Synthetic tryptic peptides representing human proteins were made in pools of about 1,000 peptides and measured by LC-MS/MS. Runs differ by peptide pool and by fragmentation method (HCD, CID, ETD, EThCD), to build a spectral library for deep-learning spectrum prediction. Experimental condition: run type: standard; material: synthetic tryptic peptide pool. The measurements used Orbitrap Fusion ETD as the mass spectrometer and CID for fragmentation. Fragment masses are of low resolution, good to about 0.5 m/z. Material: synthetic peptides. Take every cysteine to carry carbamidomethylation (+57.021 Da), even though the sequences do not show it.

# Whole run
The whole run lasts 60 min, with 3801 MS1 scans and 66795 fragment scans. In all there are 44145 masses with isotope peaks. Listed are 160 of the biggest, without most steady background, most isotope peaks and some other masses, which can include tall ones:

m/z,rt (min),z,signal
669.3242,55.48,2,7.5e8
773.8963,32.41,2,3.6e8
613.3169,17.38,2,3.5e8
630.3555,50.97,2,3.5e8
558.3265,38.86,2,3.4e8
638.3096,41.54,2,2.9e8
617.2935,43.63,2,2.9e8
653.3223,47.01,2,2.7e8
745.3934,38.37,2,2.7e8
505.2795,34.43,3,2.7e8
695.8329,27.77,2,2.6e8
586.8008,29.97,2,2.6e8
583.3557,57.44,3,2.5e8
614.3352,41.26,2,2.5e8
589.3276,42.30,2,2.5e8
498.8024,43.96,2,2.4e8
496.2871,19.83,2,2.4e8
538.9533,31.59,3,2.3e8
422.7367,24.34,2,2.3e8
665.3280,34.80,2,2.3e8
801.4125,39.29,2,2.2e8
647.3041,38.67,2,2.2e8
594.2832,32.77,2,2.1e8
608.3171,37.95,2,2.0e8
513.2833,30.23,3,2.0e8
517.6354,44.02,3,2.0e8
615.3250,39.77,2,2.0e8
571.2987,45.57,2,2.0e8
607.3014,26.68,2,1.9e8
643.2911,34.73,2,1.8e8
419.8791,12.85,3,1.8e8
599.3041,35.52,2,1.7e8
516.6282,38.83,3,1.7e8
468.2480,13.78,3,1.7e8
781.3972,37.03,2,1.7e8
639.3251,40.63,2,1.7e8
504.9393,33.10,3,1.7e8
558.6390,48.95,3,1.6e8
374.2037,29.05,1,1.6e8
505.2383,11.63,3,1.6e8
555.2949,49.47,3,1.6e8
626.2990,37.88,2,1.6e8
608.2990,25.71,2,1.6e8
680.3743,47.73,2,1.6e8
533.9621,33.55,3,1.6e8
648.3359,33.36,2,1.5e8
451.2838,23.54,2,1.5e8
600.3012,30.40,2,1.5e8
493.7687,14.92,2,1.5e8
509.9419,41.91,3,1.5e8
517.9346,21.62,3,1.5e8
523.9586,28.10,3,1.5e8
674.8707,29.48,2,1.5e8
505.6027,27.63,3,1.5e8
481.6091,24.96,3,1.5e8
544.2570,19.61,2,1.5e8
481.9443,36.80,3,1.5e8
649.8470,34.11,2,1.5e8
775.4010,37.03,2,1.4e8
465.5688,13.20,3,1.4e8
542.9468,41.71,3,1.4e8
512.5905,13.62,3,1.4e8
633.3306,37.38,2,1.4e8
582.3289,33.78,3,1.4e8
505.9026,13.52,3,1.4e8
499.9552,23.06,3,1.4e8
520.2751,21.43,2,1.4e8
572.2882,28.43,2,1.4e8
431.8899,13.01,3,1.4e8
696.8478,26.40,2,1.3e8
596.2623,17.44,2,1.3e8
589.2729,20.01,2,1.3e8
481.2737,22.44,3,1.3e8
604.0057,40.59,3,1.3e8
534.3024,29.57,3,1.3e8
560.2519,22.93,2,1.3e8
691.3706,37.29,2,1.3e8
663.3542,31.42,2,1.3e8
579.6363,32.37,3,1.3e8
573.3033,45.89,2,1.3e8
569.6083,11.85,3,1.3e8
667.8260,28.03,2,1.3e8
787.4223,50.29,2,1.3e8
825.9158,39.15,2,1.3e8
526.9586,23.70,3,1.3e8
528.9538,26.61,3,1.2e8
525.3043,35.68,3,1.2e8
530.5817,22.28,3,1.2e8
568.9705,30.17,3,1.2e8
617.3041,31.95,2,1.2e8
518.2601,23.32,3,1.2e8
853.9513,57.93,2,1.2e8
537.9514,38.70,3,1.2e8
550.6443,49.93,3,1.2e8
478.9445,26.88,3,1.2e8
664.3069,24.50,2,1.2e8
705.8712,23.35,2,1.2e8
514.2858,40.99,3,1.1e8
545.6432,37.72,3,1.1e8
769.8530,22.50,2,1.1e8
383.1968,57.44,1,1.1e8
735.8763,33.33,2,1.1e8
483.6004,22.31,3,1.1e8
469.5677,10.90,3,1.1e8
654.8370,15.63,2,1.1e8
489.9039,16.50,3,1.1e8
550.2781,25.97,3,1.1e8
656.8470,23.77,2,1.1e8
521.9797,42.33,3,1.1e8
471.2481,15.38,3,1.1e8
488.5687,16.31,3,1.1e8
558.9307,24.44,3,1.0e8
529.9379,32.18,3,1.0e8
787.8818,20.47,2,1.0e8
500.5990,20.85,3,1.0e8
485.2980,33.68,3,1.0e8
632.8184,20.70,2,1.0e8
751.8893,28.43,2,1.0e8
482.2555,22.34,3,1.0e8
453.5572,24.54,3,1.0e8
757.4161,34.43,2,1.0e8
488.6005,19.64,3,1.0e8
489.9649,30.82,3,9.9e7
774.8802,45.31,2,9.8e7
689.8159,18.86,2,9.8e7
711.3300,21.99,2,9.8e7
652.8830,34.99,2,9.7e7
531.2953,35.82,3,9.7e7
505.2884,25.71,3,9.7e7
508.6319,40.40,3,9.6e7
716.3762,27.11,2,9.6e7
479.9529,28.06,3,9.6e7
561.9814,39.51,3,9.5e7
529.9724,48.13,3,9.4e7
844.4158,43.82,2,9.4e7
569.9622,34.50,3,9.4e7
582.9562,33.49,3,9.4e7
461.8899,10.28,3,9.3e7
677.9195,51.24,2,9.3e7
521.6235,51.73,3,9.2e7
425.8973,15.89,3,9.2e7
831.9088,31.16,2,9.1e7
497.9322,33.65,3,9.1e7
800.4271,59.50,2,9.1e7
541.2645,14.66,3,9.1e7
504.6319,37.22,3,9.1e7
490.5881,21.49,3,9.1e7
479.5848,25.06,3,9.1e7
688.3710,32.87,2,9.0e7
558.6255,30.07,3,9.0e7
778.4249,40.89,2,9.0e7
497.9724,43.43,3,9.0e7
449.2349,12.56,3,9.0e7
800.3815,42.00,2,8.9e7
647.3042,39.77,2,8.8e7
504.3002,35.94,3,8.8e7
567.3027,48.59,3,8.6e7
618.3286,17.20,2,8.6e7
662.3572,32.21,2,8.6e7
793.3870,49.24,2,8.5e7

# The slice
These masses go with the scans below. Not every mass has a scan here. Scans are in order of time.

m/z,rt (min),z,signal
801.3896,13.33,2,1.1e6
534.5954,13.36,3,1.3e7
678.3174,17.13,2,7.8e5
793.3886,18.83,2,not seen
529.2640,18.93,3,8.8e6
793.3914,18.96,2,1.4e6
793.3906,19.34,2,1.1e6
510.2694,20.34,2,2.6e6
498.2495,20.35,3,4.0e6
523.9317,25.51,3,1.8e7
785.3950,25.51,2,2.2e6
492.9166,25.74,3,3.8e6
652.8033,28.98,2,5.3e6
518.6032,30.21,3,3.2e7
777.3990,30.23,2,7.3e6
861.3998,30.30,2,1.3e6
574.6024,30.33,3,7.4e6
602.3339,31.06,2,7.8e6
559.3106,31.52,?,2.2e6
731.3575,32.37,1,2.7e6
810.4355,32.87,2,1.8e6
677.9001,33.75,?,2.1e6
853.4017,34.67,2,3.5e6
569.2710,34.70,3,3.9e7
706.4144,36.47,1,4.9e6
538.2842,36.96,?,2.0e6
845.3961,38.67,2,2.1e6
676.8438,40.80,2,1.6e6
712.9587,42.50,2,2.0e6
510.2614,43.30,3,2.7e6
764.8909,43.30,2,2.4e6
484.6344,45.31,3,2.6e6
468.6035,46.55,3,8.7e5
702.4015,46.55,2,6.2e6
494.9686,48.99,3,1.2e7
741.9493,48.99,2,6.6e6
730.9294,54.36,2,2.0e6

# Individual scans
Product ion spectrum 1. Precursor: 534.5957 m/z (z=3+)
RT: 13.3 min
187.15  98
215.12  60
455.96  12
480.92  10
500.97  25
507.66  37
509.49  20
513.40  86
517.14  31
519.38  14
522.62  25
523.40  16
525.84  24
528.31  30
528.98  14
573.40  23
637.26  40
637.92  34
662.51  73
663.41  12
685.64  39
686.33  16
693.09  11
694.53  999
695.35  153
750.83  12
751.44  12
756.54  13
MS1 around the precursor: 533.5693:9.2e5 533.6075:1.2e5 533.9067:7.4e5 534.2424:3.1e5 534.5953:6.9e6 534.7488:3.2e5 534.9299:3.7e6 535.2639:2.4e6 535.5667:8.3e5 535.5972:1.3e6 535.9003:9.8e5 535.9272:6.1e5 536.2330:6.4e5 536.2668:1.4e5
Annotation:
- 509.49: y9++
- 573.40: y10++ +Q
- 637.26: y11++ +K
- 694.53: y12++ +N
- 215.12: b2+ +TL
- 187.15: a2+
Sequence: TLNKQGM[Oxidation]MM[Dioxidation]SIATK
Posterior probability: 30%
Alternatives: TLNKQGMM[Dioxidation]M[Oxidation]SIATK (30%); TLNKQGM[Oxidation]M[Dioxidation]MSIATK (30%)

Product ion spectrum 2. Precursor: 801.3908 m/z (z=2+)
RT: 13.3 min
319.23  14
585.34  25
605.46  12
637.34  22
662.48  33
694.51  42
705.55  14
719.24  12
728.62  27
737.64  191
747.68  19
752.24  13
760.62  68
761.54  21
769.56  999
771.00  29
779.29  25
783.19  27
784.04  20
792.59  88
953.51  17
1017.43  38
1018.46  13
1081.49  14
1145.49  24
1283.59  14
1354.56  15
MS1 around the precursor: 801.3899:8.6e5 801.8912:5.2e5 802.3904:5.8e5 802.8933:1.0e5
Annotation:
- 319.23: y3+ +ATK
- 1017.43: y9+
- 1145.49: y10+ +Q
- 637.34: y11++ +K
- 694.51: y12++ +N
- 585.34: b5+
- 1283.59: b11+
- 1354.56: b12+ +A
- 779.29: y7-H2O+
- 792.59: prec-H2O++
- 1018.46: y9+ isotope
Sequence: TLNKQGM[Dioxidation]MM[Oxidation]SIATK
Posterior probability: 15%
Alternatives: TLNKQGM[Dioxidation]M[Oxidation]MSIATK (15%); TLNKQGMM[Dioxidation]M[Oxidation]SIATK (10%)

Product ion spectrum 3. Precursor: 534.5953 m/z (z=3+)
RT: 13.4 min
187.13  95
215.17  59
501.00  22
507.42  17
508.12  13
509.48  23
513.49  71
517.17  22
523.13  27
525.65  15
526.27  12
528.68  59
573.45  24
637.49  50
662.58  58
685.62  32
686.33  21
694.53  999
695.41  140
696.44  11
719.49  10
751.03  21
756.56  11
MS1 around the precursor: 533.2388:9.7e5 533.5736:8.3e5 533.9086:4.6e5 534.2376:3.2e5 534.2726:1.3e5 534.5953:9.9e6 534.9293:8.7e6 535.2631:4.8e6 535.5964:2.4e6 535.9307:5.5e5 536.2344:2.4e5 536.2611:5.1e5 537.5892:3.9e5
Annotation:
- 509.48: y9++
- 573.45: y10++ +Q
- 637.49: y11++ +K
- 694.53: y12++ +N
- 751.03: y13++ +L
- 215.17: b2+ +TL
- 187.13: a2+
- 528.68: prec-H2O+++
Sequence: TLNKQGM[Oxidation]MM[Dioxidation]SIATK
Posterior probability: 15%
Alternatives: TLNKQGM[Oxidation]M[Dioxidation]MSIATK (10%); TLNKQGMM[Oxidation]M[Dioxidation]SIATK (10%)

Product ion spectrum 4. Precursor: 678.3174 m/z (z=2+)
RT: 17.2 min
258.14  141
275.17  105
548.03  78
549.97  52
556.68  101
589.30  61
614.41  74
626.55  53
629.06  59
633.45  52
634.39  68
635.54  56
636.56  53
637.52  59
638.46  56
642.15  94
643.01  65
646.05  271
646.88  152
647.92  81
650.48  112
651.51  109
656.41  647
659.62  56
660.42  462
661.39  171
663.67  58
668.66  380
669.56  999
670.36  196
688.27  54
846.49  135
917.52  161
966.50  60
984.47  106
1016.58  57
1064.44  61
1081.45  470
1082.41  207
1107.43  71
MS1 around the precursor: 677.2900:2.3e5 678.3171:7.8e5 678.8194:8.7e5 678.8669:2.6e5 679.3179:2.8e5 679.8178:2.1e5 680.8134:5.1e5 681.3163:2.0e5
Annotation:
- 275.17: y2+ +QK
- 984.47: y8+
- 556.68: y9++ +Q
- 688.27: b6+
- 1081.45: b9+ +FMD
- 258.14: y2-NH3+
- 1064.44: b9-NH3+
- 669.56: prec-H2O++
- 1082.41: b9+ isotope
Sequence: NEQSTKFMDQK
Posterior probability: 99%

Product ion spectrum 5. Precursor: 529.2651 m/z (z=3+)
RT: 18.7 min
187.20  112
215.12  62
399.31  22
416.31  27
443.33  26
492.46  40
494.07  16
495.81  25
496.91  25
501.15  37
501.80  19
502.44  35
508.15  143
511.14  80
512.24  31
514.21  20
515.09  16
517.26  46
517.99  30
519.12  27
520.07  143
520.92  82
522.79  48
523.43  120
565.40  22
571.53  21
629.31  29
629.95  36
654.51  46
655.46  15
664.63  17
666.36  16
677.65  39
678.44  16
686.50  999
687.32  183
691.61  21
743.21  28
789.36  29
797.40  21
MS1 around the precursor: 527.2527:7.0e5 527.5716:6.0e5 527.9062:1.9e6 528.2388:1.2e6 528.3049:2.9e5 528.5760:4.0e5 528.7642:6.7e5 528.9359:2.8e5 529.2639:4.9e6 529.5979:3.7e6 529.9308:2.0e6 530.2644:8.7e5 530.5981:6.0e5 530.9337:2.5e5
Annotation:
- 666.36: y6+
- 797.40: y7+ +M
- 399.31: y7++
- 565.40: y10++ +QGM[Oxidation]
- 629.31: y11++ +K
- 686.50: y12++ +N
- 215.12: b2+ +TL
- 789.36: b7+
- 187.20: a2+
- 523.43: prec-H2O+++
Sequence: TLNKQGM[Oxidation]MM[Oxidation]SIATK
Posterior probability: 90%
Alternatives: TLNKQGM[Oxidation]M[Oxidation]MSIATK (10%)

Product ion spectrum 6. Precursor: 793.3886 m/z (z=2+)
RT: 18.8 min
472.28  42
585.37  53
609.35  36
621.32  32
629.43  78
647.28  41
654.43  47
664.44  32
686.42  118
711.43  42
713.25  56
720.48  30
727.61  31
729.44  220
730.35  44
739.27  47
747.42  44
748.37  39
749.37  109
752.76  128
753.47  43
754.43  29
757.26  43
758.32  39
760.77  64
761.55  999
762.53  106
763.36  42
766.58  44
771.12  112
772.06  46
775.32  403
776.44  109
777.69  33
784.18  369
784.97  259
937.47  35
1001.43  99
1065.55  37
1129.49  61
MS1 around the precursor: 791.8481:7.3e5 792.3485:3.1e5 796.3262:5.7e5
Annotation:
- 1001.43: y9+
- 1129.49: y10+ +Q
- 629.43: y11++ +K
- 686.42: y12++ +N
- 585.37: b5+
- 784.18: prec-H2O++
Sequence: TLNKQGM[Oxidation]M[Oxidation]MSIATK
Posterior probability: 30%
Alternatives: TLNKQGM[Oxidation]MM[Oxidation]SIATK (30%); TLNKQGMM[Oxidation]M[Oxidation]SIATK (25%)

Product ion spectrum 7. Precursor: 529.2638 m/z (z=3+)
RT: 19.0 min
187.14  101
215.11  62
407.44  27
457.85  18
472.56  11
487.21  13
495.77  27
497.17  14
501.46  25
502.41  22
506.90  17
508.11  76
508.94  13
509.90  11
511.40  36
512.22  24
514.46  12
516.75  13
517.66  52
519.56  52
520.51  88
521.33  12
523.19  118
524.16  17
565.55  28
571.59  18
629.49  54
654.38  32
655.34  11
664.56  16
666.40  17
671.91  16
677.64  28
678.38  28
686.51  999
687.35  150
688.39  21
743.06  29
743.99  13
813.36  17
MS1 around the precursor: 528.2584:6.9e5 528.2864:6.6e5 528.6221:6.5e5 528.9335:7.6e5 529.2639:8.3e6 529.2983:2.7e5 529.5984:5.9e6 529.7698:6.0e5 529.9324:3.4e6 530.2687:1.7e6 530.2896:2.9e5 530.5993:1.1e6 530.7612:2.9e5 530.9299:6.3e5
Same precursor as scan 5 and at about the same time. A modification may sit on another residue here, which would move the fragments between the two sites. Shared peaks include that scan's b2+, y10++, y11++ and y12++.
Annotation:
- 407.44: y7++
- 565.55: y10++ +QGM
- 629.49: y11++ +K
- 686.51: y12++ +N
- 743.06: y13++ +L
- 495.77: y13+++
- 215.11: b2+ +TL
- 187.14: a2+
- 523.19: prec-H2O+++
Sequence: TLNKQGMM[Oxidation]M[Oxidation]SIATK
Posterior probability: 85%
Alternatives: TLNKQGM[Oxidation]MM[Oxidation]SIATK (10%)

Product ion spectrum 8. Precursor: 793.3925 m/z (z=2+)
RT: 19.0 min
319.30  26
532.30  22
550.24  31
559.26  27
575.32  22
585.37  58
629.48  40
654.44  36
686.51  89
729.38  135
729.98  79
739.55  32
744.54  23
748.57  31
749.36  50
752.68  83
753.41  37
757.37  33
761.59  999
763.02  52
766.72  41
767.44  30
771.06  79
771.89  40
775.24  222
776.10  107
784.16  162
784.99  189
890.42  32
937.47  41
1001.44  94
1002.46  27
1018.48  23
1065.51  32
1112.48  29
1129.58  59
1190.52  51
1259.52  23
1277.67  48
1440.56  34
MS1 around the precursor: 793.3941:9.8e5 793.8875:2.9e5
Annotation:
- 319.30: y3+ +ATK
- 1001.44: y9+
- 1129.58: y10+ +Q
- 629.48: y11++ +K
- 686.51: y12++ +N
- 585.37: b5+
- 1112.48: y10-NH3+
- 761.59: a7+
- 784.16: prec-H2O++
- 1002.46: y9+ isotope
Sequence: TLNKQGM[Oxidation]MM[Oxidation]SIATK
Posterior probability: 30%
Alternatives: TLNKQGMM[Oxidation]M[Oxidation]SIATK (30%); TLNKQGM[Oxidation]M[Oxidation]MSIATK (30%)

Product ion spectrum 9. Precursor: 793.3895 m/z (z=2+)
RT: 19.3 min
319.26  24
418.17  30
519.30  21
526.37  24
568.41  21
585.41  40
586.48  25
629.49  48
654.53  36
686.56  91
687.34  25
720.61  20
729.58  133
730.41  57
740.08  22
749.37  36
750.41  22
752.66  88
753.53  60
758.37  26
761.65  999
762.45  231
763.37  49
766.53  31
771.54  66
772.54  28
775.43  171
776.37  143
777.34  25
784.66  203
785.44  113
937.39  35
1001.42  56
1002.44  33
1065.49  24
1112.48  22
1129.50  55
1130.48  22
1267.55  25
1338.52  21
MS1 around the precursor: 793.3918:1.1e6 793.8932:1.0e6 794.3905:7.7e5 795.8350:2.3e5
Annotation:
- 319.26: y3+ +ATK
- 519.30: y5+ +SI
- 1001.42: y9+
- 1129.50: y10+ +Q
- 629.49: y11++ +K
- 686.56: y12++ +N
- 585.41: b5+
- 1267.55: b11+
- 1338.52: b12+ +A
- 1112.48: y10-NH3+
- 568.41: b5-NH3+
- 771.54: b7-H2O+
- 784.66: prec-H2O++
- 772.54: b7-H2O+ isotope
- 1002.44: y9+ isotope
- 1130.48: y10+ isotope
Sequence: TLNKQGM[Oxidation]MM[Oxidation]SIATK
Posterior probability: 40%
Alternatives: TLNKQGM[Oxidation]M[Oxidation]MSIATK (30%); TLNKQGMM[Oxidation]M[Oxidation]SIATK (25%)

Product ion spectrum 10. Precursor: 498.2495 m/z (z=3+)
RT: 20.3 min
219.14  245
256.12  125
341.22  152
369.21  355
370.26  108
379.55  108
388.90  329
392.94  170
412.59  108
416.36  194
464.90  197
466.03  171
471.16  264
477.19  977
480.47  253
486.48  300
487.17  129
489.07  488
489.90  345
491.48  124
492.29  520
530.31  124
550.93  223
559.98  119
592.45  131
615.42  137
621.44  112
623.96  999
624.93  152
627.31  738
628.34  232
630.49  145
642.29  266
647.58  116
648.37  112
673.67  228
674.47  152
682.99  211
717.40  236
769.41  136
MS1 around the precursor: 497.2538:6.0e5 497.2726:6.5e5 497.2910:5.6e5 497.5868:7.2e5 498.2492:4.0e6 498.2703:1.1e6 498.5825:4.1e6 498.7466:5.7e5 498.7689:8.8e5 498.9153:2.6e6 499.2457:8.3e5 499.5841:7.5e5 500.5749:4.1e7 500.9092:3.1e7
Annotation:
- 530.31: y4+
- 388.90: y6++ +MD
- 559.98: y9++ +QVD
- 623.96: y10++ +K
- 717.40: b6+
- 219.14: a2+
- 550.93: b9++ or y9-H2O++
- 673.67: y11++ or b11++
- 492.29: prec-H2O+++
Sequence: FVKQVDMDHVM[Oxidation]K
Posterior probability: 95%

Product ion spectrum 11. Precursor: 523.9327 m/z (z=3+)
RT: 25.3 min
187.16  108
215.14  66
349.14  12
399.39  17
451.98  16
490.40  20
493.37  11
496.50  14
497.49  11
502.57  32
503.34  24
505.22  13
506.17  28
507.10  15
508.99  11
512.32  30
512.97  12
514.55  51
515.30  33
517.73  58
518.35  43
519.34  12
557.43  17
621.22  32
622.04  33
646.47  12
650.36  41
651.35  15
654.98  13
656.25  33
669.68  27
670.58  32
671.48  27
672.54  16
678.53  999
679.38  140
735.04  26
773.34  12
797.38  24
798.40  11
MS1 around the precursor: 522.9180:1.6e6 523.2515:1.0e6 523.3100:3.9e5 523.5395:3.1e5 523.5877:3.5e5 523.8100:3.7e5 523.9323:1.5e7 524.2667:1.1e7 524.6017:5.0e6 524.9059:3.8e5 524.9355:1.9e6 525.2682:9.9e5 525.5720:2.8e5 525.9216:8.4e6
Compared with scan 7, the neutral mass is about 15.99 Da lighter. Recurring here: that scan's b2+. Moved by the same mass, divided by the ion's charge: that scan's y11++ to 621.22, y12++ to 678.53, y13++ to 735.04.
Annotation:
- 650.36: y6+
- 797.38: y7+ +M[Oxidation]
- 621.22: y11++
- 678.53: y12++ +N
- 735.04: y13++ +L
- 215.14: b2+ +TL
- 187.16: a2+
- 651.35: y6+ isotope
- 798.40: y7+ isotope
Sequence: TLNKQGMM[Oxidation]MSIATK
Posterior probability: 85%
Alternatives: TLNKQGMMM[Oxidation]SIATK (10%)

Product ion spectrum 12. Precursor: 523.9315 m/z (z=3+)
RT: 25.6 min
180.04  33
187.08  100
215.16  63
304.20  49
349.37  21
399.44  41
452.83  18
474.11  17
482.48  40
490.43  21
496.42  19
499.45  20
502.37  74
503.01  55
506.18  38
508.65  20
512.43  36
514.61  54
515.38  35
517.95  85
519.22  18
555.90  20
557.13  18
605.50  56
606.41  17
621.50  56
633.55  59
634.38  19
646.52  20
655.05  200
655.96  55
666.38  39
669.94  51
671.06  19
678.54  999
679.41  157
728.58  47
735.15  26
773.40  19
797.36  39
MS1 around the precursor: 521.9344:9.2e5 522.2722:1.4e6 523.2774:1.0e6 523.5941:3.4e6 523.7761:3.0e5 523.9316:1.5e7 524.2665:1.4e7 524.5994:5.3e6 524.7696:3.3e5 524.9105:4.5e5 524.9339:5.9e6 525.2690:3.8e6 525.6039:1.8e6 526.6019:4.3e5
Same precursor as scan 11 and at about the same time. A modification may sit on another residue here, which would move the fragments between the two sites. Shared peaks include scan 11's b2+, y7+, y11++, y12++ and y13++.
Annotation:
- 666.38: y6+
- 797.36: y7+ +M
- 399.44: y7++
- 621.50: y11++
- 678.54: y12++ +N
- 735.15: y13++ +L
- 215.16: b2+ +TL
- 773.40: b7+
- 502.37: y5-NH3+
- 187.08: a2+
Sequence: TLNKQGMMM[Oxidation]SIATK
Posterior probability: 95%

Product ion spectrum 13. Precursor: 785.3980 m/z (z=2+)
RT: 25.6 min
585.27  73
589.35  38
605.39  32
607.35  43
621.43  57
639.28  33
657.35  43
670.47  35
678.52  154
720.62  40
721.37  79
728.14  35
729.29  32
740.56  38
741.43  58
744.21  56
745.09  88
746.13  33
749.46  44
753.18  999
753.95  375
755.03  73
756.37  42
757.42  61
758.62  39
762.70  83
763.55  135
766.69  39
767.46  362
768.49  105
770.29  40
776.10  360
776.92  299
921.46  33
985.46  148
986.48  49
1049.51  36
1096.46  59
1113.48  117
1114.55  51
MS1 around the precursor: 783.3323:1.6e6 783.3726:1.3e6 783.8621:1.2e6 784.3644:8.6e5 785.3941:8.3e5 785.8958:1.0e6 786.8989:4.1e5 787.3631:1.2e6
Annotation:
- 985.46: y9+
- 1113.48: y10+ +Q
- 678.52: y12++ +NK
- 585.27: b5+
- 1096.46: y10-NH3+
- 756.37: b7-NH3+
- 776.10: prec-H2O++
- 986.48: y9+ isotope
- 1114.55: y10+ isotope
Sequence: TLNKQGMM[Oxidation]MSIATK
Posterior probability: 35%
Alternatives: TLNKQGMMM[Oxidation]SIATK (35%); TLNKQGM[Oxidation]MMSIATK (20%)

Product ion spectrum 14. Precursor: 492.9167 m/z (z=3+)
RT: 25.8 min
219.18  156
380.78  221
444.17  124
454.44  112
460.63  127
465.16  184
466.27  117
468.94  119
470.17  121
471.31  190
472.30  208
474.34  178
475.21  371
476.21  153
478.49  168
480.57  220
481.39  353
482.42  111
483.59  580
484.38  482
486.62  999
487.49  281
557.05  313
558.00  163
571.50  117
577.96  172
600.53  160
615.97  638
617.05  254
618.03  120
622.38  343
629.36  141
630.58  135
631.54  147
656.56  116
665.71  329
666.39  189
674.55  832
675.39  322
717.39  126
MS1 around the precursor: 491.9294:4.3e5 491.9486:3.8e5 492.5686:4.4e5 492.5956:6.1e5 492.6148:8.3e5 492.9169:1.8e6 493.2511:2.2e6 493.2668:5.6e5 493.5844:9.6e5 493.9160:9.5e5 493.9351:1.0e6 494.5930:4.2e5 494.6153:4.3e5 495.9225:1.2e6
Against scan 10, this peptide measures about 16.00 Da lighter. The peaks in common include that scan's b6+. Shifted by that mass, divided by the ion's charge: that scan's y6++ to 380.78, y10++ to 615.97.
Annotation:
- 629.36: y5+
- 380.78: y6++ +M
- 615.97: y10++
- 717.39: b6+
- 600.53: b10++
- 219.18: a2+
- 444.17: y11+++ or b11+++
- 665.71: y11++ or b11++
Sequence: FVKQVDMDHVMK
Posterior probability: 99%

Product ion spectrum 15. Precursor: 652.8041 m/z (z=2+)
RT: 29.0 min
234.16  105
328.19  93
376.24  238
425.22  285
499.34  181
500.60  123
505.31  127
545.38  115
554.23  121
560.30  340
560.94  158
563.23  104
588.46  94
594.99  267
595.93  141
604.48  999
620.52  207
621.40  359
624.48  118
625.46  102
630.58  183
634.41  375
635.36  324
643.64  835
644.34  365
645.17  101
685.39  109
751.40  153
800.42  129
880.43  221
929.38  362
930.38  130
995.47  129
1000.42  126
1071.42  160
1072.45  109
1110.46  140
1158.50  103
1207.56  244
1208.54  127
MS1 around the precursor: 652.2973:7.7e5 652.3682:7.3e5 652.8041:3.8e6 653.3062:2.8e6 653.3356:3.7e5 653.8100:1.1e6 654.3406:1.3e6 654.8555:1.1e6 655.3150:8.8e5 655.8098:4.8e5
Annotation:
- 234.16: y2+ +SK
- 376.24: y4+ +AA
- 505.31: y5+ +E
- 751.40: y7+ +FV
- 880.43: y8+ +E
- 995.47: y9+ +D
- 1110.46: y10+ +D
- 1207.56: y11+ +P
- 425.22: b4+
- 554.23: b5+ +E
- 800.42: b7+ +FV
- 929.38: b8+ +E
- 1000.42: b9+ +A
- 1071.42: b10+ +A
- 1158.50: b11+ +S
- 604.48: y6+ or y11++
- 643.64: prec-H2O++
- 930.38: b8+ isotope
- 1072.45: b10+ isotope
- 1208.54: y11+ isotope
Sequence: PPDDEFVEAASK
Posterior probability: 99%

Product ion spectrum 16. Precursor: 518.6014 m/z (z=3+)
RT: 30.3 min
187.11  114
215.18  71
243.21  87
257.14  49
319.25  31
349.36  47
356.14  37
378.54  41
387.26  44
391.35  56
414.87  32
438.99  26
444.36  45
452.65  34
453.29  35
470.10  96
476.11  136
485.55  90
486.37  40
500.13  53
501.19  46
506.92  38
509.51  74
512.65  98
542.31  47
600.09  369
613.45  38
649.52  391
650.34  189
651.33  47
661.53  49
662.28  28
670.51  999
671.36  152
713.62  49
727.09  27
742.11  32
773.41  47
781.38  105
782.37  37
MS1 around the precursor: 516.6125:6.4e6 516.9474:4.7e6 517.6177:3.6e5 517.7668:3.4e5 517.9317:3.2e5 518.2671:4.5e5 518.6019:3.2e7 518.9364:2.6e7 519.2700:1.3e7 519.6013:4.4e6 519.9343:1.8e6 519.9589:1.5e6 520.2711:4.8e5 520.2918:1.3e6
Compared with scan 12, this peptide measures about 15.99 Da lighter. The peaks in common include that scan's b2+ and b7+. Moved by the same mass, divided by the ion's charge: scan 12's y7+ to 781.38, y7++ to 391.35, y11++ to 613.45, y12++ to 670.51, y13++ to 727.09.
Annotation:
- 319.25: y3+ +ATK
- 781.38: y7+
- 391.35: y7++
- 485.55: y9++ +GM
- 613.45: y11++ +KQ
- 670.51: y12++ +N
- 727.09: y13++ +L
- 215.18: b2+ +TL
- 773.41: b7+
- 387.26: b7++
- 187.11: a2+
- 512.65: prec-H2O+++
- 782.37: y7+ isotope
Sequence: TLNKQGMMMSIATK
Posterior probability: 99%

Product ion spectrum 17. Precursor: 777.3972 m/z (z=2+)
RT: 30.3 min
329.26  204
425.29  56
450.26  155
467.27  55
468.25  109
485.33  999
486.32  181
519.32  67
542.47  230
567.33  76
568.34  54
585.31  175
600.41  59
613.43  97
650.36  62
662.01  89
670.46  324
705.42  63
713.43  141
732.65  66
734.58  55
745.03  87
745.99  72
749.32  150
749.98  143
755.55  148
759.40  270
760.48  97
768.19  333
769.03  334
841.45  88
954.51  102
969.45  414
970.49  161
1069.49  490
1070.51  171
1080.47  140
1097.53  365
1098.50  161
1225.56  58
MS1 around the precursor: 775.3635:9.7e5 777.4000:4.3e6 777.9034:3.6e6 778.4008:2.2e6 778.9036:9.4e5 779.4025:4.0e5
The same neutral mass as scan 16, at another charge and at about the same time. Shared peaks include scan 16's y9++, y11++ and y12++.
Annotation:
- 519.32: y5+
- 650.36: y6+ +M
- 969.45: y9+ +GMM
- 485.33: y9++
- 1097.53: y10+ +Q
- 1225.56: y11+ +K
- 613.43: y11++
- 670.46: y12++ +N
- 329.26: b3+ +TLN
- 585.31: b5+ +KQ
- 1080.47: y10-NH3+
- 567.33: b5-H2O+
- 755.55: b7-H2O+
- 768.19: prec-H2O++
- 970.49: y9+ isotope
- 1098.50: y10+ isotope
Sequence: TLNKQGMMMSIATK
Posterior probability: 90%

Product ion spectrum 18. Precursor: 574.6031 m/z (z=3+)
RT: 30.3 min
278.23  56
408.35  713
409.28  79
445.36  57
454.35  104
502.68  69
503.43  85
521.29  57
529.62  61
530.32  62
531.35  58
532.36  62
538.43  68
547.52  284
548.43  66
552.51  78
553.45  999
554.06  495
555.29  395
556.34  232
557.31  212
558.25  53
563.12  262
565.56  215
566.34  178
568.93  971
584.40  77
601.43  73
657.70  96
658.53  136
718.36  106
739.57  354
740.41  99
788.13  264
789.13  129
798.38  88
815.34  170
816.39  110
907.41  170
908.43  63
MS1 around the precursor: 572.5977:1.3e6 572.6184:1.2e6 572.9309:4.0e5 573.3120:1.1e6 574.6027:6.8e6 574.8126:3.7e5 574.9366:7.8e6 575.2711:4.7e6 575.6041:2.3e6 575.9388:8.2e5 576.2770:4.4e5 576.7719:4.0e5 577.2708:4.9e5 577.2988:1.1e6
Annotation:
- 278.23: y5++
- 718.36: y6+ +Y
- 815.34: y7+ +P
- 601.43: y10++ +KEE
- 739.57: y12++ +YL
- 788.13: y13++ +P
- 521.29: b4+
- 907.41: b7+ +KEE
- 454.35: b7++
- 502.68: b8++ +P
- 584.40: b9++ +Y
- 798.38: y7-NH3+
- 445.36: b7-H2O++
- 408.35: y4+ or y7++
- 657.70: b10++ or y11++
- 568.93: prec-H2O+++
- 816.39: y7+ isotope
- 908.43: b7+ isotope
Sequence: M[Oxidation]PYLKEEPYFGM[Oxidation]GK
Posterior probability: 99%

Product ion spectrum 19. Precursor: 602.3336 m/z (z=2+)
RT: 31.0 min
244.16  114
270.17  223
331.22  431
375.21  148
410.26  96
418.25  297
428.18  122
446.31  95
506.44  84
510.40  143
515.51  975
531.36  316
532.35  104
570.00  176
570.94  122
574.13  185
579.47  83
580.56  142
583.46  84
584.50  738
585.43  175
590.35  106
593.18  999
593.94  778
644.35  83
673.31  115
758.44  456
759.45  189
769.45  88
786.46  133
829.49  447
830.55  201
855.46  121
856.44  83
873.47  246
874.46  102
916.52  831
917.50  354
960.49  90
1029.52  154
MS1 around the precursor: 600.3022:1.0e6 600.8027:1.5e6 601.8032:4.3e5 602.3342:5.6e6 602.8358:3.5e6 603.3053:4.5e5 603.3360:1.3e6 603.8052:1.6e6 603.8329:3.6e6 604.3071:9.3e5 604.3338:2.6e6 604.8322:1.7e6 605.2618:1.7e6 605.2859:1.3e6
Annotation:
- 244.16: y2+ +PK
- 331.22: y3+ +S
- 418.25: y4+ +S
- 531.36: y5+ +I
- 644.35: y6+ +I
- 758.44: y7+ +N
- 829.49: y8+ +A
- 916.52: y9+ +S
- 1029.52: y10+ +L
- 515.51: y10++
- 375.21: b4+
- 446.31: b5+ +A
- 673.31: b7+ +NI
- 786.46: b8+ +I
- 873.47: b9+ +S
- 960.49: b10+ +S
- 506.44: y10-H2O++
- 270.17: b3-H2O+
- 428.18: b5-H2O+
- 769.45: b8-NH3+
- 855.46: b9-H2O+
- 593.18: prec-H2O++
- 532.35: y5+ isotope
- 759.45: y7+ isotope
- 830.55: y8+ isotope
- 874.46: b9+ isotope
- 917.50: y9+ isotope
Sequence: SSLSANIISSPK
Posterior probability: 99%

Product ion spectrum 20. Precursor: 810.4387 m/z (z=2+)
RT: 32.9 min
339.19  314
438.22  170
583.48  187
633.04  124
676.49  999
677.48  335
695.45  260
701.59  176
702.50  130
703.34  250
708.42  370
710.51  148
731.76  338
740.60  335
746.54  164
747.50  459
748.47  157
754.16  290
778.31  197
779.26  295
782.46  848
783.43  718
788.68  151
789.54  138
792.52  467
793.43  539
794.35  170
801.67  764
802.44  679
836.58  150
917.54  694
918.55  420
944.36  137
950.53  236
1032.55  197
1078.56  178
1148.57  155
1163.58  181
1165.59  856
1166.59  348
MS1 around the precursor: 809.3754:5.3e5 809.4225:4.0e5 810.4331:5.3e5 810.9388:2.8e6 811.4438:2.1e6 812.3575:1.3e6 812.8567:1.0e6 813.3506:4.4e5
Annotation:
- 676.49: y5+
- 747.50: y6+ +A
- 917.54: y8+ +GL
- 1032.55: y9+ +D
- 1163.58: y10+ +M
- 710.51: y12++ +QQ
- 754.16: y13++ +S
- 703.34: b6+
- 944.36: b9+ +GLA
- 701.59: y12-H2O++
- 801.67: prec-H2O++
- 677.48: y5+ isotope
- 748.47: y6+ isotope
- 918.55: y8+ isotope
Sequence: ISQQMDGLAPYRLK
Posterior probability: 90%

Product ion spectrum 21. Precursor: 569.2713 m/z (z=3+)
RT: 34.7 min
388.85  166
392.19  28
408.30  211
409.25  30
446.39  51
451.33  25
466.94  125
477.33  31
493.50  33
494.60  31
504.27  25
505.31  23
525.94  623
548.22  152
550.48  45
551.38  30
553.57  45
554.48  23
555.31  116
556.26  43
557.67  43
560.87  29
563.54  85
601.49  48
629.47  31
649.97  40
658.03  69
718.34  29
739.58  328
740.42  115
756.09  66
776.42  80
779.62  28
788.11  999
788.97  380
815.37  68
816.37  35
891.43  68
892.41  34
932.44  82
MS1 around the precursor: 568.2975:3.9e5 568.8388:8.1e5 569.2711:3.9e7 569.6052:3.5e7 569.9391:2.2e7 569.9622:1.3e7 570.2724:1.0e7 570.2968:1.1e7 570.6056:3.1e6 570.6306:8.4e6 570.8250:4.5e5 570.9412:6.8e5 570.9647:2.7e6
Compared with scan 18, this peptide measures about 16.00 Da lighter. The peaks in common include that scan's y6+, y7+, y10++, y12++ and y13++. Moved by the same mass, divided by the ion's charge: that scan's b7+ to 891.43, b7++ to 446.39.
Annotation:
- 555.31: y5+
- 718.34: y6+ +Y
- 815.37: y7+ +P
- 601.49: y10++ +KEE
- 658.03: y11++ +L
- 739.58: y12++ +Y
- 788.11: y13++ +P
- 525.94: y13+++
- 392.19: b3+ +MPY
- 891.43: b7+
- 446.39: b7++
- 408.30: y4+ or y7++
- 563.54: prec-H2O+++
- 556.26: y5+ isotope
- 816.37: y7+ isotope
- 892.41: b7+ isotope
Sequence: MPYLKEEPYFGM[Oxidation]GK
Posterior probability: 99%

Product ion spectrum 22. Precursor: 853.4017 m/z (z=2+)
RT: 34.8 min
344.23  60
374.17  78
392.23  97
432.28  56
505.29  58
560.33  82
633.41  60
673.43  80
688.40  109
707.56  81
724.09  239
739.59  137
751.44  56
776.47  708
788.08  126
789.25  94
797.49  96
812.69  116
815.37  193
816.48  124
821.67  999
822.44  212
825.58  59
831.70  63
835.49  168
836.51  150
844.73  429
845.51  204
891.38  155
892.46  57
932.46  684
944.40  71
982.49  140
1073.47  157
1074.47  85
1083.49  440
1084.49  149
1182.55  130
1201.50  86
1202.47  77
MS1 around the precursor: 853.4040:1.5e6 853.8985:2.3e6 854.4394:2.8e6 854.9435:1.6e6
Same neutral mass as scan 21, in a different charge state and at about the same time. The peaks in common include scan 21's b3+, b7+, y7+, y12++ and y13++.
Annotation:
- 815.37: y7+
- 944.40: y8+ +E
- 1073.47: y9+ +E
- 1201.50: y10+ +K
- 739.59: y12++ +YL
- 788.08: y13++ +P
- 392.23: b3+ +MPY
- 505.29: b4+ +L
- 633.41: b5+ +K
- 891.38: b7+ +EE
- 374.17: b3-H2O+
- 844.73: prec-H2O++
- 816.48: y7+ isotope
- 892.46: b7+ isotope
- 1074.47: y9+ isotope
- 1202.47: y10+ isotope
Sequence: MPYLKEEPYFGM[Oxidation]GK
Posterior probability: 99%

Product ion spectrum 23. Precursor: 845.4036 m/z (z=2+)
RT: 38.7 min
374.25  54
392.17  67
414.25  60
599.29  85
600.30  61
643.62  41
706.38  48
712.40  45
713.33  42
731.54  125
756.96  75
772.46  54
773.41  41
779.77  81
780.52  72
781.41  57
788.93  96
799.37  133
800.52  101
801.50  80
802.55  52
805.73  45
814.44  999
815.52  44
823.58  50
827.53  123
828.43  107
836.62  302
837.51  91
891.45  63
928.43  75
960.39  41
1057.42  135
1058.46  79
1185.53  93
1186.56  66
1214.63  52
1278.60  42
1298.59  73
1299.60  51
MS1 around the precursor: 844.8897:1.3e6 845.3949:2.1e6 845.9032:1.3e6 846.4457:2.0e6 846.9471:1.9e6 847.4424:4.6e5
Against scan 22, this peptide measures about 16.00 Da lighter. The peaks in common include that scan's b7+. Shifted by that mass, divided by the ion's charge: scan 22's y7+ to 799.37, y8+ to 928.43, y9+ to 1057.42, y10+ to 1185.53, y12++ to 731.54.
Annotation:
- 799.37: y7+
- 928.43: y8+ +E
- 1057.42: y9+ +E
- 1185.53: y10+ +K
- 731.54: y12++ +YL
- 779.77: y13++ +P
- 891.45: b7+
- 960.39: a8+
- 836.62: prec-H2O++
- 1058.46: y9+ isotope
- 1186.56: y10+ isotope
Sequence: MPYLKEEPYFGMGK
Posterior probability: 99%

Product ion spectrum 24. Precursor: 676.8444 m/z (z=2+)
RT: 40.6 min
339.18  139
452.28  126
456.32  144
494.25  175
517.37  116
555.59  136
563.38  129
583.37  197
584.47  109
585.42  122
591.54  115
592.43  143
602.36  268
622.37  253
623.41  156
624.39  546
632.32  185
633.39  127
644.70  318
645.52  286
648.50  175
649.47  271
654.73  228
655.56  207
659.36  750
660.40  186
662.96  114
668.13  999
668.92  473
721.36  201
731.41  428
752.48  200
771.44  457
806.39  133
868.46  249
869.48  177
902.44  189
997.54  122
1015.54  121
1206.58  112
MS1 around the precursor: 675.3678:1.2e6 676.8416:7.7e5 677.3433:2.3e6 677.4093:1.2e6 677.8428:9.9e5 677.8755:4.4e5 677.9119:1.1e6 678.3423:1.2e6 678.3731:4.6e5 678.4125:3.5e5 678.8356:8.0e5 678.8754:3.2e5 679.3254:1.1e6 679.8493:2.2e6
Annotation:
- 494.25: y4+
- 622.37: y5+ +Q
- 721.36: y6+ +V
- 868.46: y7+ +F
- 997.54: y8+ +E
- 632.32: b5+
- 731.41: b6+ +V
- 1206.58: b10+
- 668.13: prec-H2O++
- 869.48: y7+ isotope
Sequence: EILEFVQEAM[Oxidation]K
Posterior probability: 99%

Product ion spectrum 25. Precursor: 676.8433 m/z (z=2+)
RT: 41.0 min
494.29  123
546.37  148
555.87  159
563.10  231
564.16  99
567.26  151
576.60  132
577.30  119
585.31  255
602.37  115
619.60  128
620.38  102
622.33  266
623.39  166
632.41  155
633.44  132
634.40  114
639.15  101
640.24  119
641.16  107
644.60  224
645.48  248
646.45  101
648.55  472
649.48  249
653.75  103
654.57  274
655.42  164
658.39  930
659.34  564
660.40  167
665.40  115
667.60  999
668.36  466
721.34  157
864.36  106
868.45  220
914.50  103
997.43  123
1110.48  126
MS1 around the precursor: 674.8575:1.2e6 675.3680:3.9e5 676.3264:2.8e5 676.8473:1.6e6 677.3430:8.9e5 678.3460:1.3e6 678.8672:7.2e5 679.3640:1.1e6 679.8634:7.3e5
Same precursor as scan 24 and at about the same time. Shared peaks include that scan's b5+, y4+, y5+, y6+, y7+ and y8+.
Annotation:
- 494.29: y4+
- 622.33: y5+ +Q
- 721.34: y6+ +V
- 868.45: y7+ +F
- 997.43: y8+ +E
- 1110.48: y9+ +L
- 555.87: y9++
- 632.41: b5+
- 667.60: prec-H2O++
Sequence: EILEFVQEAM[Oxidation]K
Posterior probability: 98%

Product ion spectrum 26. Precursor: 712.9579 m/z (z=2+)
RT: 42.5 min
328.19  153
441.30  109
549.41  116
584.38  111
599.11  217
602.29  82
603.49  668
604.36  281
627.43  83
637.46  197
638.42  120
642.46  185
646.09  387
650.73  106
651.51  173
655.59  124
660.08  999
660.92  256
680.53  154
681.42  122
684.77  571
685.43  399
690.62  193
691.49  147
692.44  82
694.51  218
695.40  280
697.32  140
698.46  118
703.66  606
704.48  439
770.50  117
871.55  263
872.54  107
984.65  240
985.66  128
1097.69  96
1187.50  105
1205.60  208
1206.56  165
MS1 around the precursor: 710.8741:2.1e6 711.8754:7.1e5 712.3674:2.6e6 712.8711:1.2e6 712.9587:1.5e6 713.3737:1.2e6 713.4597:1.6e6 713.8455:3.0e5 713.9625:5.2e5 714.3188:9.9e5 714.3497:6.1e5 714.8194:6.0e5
Annotation:
- 642.46: y6+
- 770.50: y7+ +K
- 871.55: y8+ +T
- 984.65: y9+ +L
- 1097.69: y10+ +I
- 549.41: y10++
- 599.11: y11++ +V
- 328.19: b3+ +DIV
- 441.30: b4+ +I
- 637.46: b6-H2O+
- 627.43: a6+
- 655.59: y12++ or b6+
- 703.66: prec-H2O++
- 872.54: y8+ isotope
- 985.66: y9+ isotope
Sequence: DIVILTKPLVVSK
Posterior probability: 99%

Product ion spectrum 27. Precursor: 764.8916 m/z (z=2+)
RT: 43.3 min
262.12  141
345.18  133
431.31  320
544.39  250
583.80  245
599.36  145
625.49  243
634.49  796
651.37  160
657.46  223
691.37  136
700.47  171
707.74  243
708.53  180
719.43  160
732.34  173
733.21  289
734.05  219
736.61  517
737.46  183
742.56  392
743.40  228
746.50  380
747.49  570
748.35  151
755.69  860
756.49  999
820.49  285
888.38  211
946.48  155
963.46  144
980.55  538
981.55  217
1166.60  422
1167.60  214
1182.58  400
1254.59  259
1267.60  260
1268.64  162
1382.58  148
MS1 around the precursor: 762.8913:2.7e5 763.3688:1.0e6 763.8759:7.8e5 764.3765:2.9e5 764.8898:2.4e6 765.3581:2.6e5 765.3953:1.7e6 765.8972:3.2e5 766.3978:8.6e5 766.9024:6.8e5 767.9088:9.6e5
Annotation:
- 431.31: y3+ +RQK
- 544.39: y4+ +L
- 657.46: y5+ +L
- 820.49: y6+ +Y
- 980.55: y7+ +C
- 1166.60: y8+ +W
- 583.80: y8++
- 1267.60: y9+ +T
- 634.49: y9++
- 262.12: b2+ +NF
- 1254.59: b9+
- 1382.58: b10+ +Q
- 963.46: y7-NH3+
- 625.49: y9-H2O++
- 345.18: b3-H2O+
- 755.69: prec-H2O++
- 981.55: y7+ isotope
- 1167.60: y8+ isotope
- 1268.64: y9+ isotope
Sequence: NFTWCYLLRQK
Posterior probability: 99%

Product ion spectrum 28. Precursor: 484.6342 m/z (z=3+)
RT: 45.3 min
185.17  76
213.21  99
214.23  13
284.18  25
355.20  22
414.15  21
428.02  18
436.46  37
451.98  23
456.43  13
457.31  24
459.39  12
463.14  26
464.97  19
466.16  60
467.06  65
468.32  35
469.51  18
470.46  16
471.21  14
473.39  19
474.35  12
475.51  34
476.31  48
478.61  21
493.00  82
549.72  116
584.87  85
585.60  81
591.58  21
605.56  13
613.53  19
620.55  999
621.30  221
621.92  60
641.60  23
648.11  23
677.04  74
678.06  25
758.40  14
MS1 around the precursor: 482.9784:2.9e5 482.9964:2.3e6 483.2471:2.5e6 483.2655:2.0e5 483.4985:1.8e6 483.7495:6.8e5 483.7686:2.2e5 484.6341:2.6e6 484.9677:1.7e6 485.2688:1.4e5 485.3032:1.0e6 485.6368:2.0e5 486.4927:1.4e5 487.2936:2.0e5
Annotation:
- 436.46: y7++
- 493.00: y8++ +L
- 549.72: y9++ +L
- 584.87: y10++ +A
- 620.55: y11++ +A
- 677.04: y12++ +L
- 213.21: b2+ +VL
- 284.18: b3+ +A
- 355.20: b4+ +A
- 468.32: b5+ +L
- 185.17: a2+
Sequence: VLAALLPVTGRWR
Posterior probability: 99%

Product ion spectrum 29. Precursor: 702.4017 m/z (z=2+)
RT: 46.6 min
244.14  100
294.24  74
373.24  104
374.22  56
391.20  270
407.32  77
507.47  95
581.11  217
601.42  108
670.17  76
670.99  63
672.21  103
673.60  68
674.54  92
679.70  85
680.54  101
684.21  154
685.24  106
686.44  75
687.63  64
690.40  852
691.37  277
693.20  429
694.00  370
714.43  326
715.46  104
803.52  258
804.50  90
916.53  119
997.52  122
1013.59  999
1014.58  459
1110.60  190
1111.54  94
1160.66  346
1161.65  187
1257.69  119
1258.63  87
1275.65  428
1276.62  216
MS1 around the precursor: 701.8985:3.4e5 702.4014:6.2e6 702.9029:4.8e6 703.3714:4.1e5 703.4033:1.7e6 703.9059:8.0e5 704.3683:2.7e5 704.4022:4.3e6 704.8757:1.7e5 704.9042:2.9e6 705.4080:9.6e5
Annotation:
- 294.24: y2+ +FK
- 407.32: y3+ +I
- 690.40: y6+ +PGE
- 803.52: y7+ +L
- 916.53: y8+ +I
- 1013.59: y9+ +P
- 507.47: y9++
- 1160.66: y10+ +F
- 581.11: y10++
- 1275.65: y11+ +D
- 244.14: b2+ +KD
- 391.20: b3+ +F
- 601.42: b5+ +PI
- 714.43: b6+ +L
- 997.52: b9+ +PGE
- 1110.60: b10+ +I
- 1257.69: b11+ +F
- 373.24: b3-H2O+
- 693.20: prec-H2O++
- 691.37: y6+ isotope
- 715.46: b6+ isotope
- 804.50: y7+ isotope
- 1014.58: y9+ isotope
- 1111.54: b10+ isotope
- 1161.65: y10+ isotope
- 1276.62: y11+ isotope
Sequence: KDFPILPGEIFK
Posterior probability: 99%

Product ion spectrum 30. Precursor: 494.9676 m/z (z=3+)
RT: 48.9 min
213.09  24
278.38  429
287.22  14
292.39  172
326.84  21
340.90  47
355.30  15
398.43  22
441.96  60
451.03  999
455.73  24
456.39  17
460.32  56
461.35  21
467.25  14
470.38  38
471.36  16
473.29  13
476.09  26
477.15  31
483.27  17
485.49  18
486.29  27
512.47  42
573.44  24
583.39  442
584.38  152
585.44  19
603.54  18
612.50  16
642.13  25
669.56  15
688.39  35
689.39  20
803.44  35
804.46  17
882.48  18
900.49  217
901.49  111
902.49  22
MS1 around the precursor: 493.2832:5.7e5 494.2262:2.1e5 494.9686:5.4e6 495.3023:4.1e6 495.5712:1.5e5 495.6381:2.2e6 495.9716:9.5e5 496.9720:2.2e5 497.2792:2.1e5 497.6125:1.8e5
Annotation:
- 460.32: y4+
- 573.44: y5+ +L
- 688.39: y6+ +D
- 803.44: y7+ +D
- 900.49: y8+ +P
- 451.03: y8++
- 642.13: y11++ +RLI
- 470.38: b4+
- 583.39: b5+ +I
- 292.39: b5++
- 340.90: b6++ +P
- 398.43: b7++ +D
- 455.73: b8++ +D
- 512.47: b9++ +L
- 461.35: y4+ isotope
- 471.36: b4+ isotope
- 584.38: b5+ isotope
- 689.39: y6+ isotope
- 804.46: y7+ isotope
- 901.49: y8+ isotope
Sequence: SLRLIPDDLSLLK
Posterior probability: 99%

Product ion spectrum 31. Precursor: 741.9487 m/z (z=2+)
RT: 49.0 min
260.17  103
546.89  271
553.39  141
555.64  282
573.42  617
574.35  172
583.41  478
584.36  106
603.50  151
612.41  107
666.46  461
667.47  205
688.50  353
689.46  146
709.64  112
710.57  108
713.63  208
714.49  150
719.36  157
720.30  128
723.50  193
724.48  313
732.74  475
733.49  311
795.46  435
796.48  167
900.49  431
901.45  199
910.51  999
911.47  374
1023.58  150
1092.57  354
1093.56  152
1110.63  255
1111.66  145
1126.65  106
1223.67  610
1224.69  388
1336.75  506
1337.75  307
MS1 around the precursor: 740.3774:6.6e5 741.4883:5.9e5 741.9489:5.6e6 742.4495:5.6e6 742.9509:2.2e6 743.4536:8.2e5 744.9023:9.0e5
Same neutral mass as scan 30, in a different charge state and at about the same time. The peaks in common include that scan's b5+, y5+, y6+ and y8+.
Annotation:
- 260.17: y2+ +LK
- 573.42: y5+ +LSL
- 688.50: y6+ +D
- 900.49: y8+ +PD
- 1126.65: y10+ +LI
- 583.41: b5+
- 795.46: b7+ +PD
- 910.51: b8+ +D
- 1023.58: b9+ +L
- 1110.63: b10+ +S
- 1223.67: b11+ +L
- 612.41: b11++
- 1336.75: b12+ +L
- 1092.57: b10-H2O+
- 732.74: prec-H2O++
- 574.35: y5+ isotope
- 584.36: b5+ isotope
- 689.46: y6+ isotope
- 796.48: b7+ isotope
- 901.45: y8+ isotope
- 911.47: b8+ isotope
- 1111.66: b10+ isotope
- 1224.69: b11+ isotope
- 1337.75: b12+ isotope
Sequence: SLRLIPDDLSLLK
Posterior probability: 99%

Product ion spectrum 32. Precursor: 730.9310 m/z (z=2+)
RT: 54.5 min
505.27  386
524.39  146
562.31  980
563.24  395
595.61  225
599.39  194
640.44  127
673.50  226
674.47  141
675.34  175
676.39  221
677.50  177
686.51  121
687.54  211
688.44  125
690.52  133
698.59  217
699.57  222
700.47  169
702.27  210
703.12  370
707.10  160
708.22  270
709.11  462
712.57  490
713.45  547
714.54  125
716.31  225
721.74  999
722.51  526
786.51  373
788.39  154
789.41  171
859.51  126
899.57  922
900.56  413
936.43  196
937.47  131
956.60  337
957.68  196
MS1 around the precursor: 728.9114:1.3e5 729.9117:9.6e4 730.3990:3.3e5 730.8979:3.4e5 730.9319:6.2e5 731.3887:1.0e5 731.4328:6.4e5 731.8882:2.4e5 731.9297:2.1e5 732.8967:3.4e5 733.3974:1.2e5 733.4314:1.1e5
Annotation:
- 505.27: y4+
- 562.31: y5+ +G
- 675.34: y6+ +L
- 788.39: y7+ +L
- 859.51: y8+ +A
- 673.50: b6+
- 786.51: b7+ +L
- 899.57: b8+ +L
- 956.60: b9+ +G
- 721.74: prec-H2O++
- 563.24: y5+ isotope
- 900.56: b8+ isotope
- 957.68: b9+ isotope
Sequence: LIVYLALLGSENR
Posterior probability: 99%

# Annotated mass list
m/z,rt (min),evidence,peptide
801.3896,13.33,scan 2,TLNKQGM[Dioxidation]MM[Oxidation]SIATK (only a guess)
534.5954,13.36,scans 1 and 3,TLNKQGM[Oxidation]MM[Dioxidation]SIATK (site uncertain)
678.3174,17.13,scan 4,NEQSTKFMDQK
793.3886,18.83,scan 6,TLNKQGM[Oxidation]M[Oxidation]MSIATK (site uncertain)
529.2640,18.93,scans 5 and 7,TLNKQGM[Oxidation]MM[Oxidation]SIATK (site uncertain)
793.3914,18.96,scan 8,TLNKQGM[Oxidation]MM[Oxidation]SIATK (site uncertain)
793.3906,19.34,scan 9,TLNKQGM[Oxidation]MM[Oxidation]SIATK (site uncertain)
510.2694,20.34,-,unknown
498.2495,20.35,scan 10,FVKQVDMDHVM[Oxidation]K
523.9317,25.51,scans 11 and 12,TLNKQGMMM[Oxidation]SIATK
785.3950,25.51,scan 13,TLNKQGMM[Oxidation]MSIATK (site uncertain)
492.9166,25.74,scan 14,FVKQVDMDHVMK
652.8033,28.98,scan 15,PPDDEFVEAASK
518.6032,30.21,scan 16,TLNKQGMMMSIATK
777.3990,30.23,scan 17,TLNKQGMMMSIATK
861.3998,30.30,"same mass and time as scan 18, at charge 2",M[Oxidation]PYLKEEPYFGM[Oxidation]GK
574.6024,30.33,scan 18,M[Oxidation]PYLKEEPYFGM[Oxidation]GK
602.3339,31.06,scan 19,SSLSANIISSPK
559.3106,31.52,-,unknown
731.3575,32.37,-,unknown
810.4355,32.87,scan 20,ISQQMDGLAPYRLK
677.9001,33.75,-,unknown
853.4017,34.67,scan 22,MPYLKEEPYFGM[Oxidation]GK
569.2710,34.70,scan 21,MPYLKEEPYFGM[Oxidation]GK
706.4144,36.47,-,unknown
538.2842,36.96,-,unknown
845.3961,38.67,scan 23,MPYLKEEPYFGMGK
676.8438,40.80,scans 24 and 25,EILEFVQEAM[Oxidation]K
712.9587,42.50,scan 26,DIVILTKPLVVSK
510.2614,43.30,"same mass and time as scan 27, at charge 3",NFTWCYLLRQK
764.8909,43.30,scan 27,NFTWCYLLRQK
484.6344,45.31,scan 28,VLAALLPVTGRWR
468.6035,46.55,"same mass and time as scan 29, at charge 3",KDFPILPGEIFK
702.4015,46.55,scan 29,KDFPILPGEIFK
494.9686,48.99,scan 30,SLRLIPDDLSLLK
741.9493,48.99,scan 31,SLRLIPDDLSLLK
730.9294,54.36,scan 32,LIVYLALLGSENR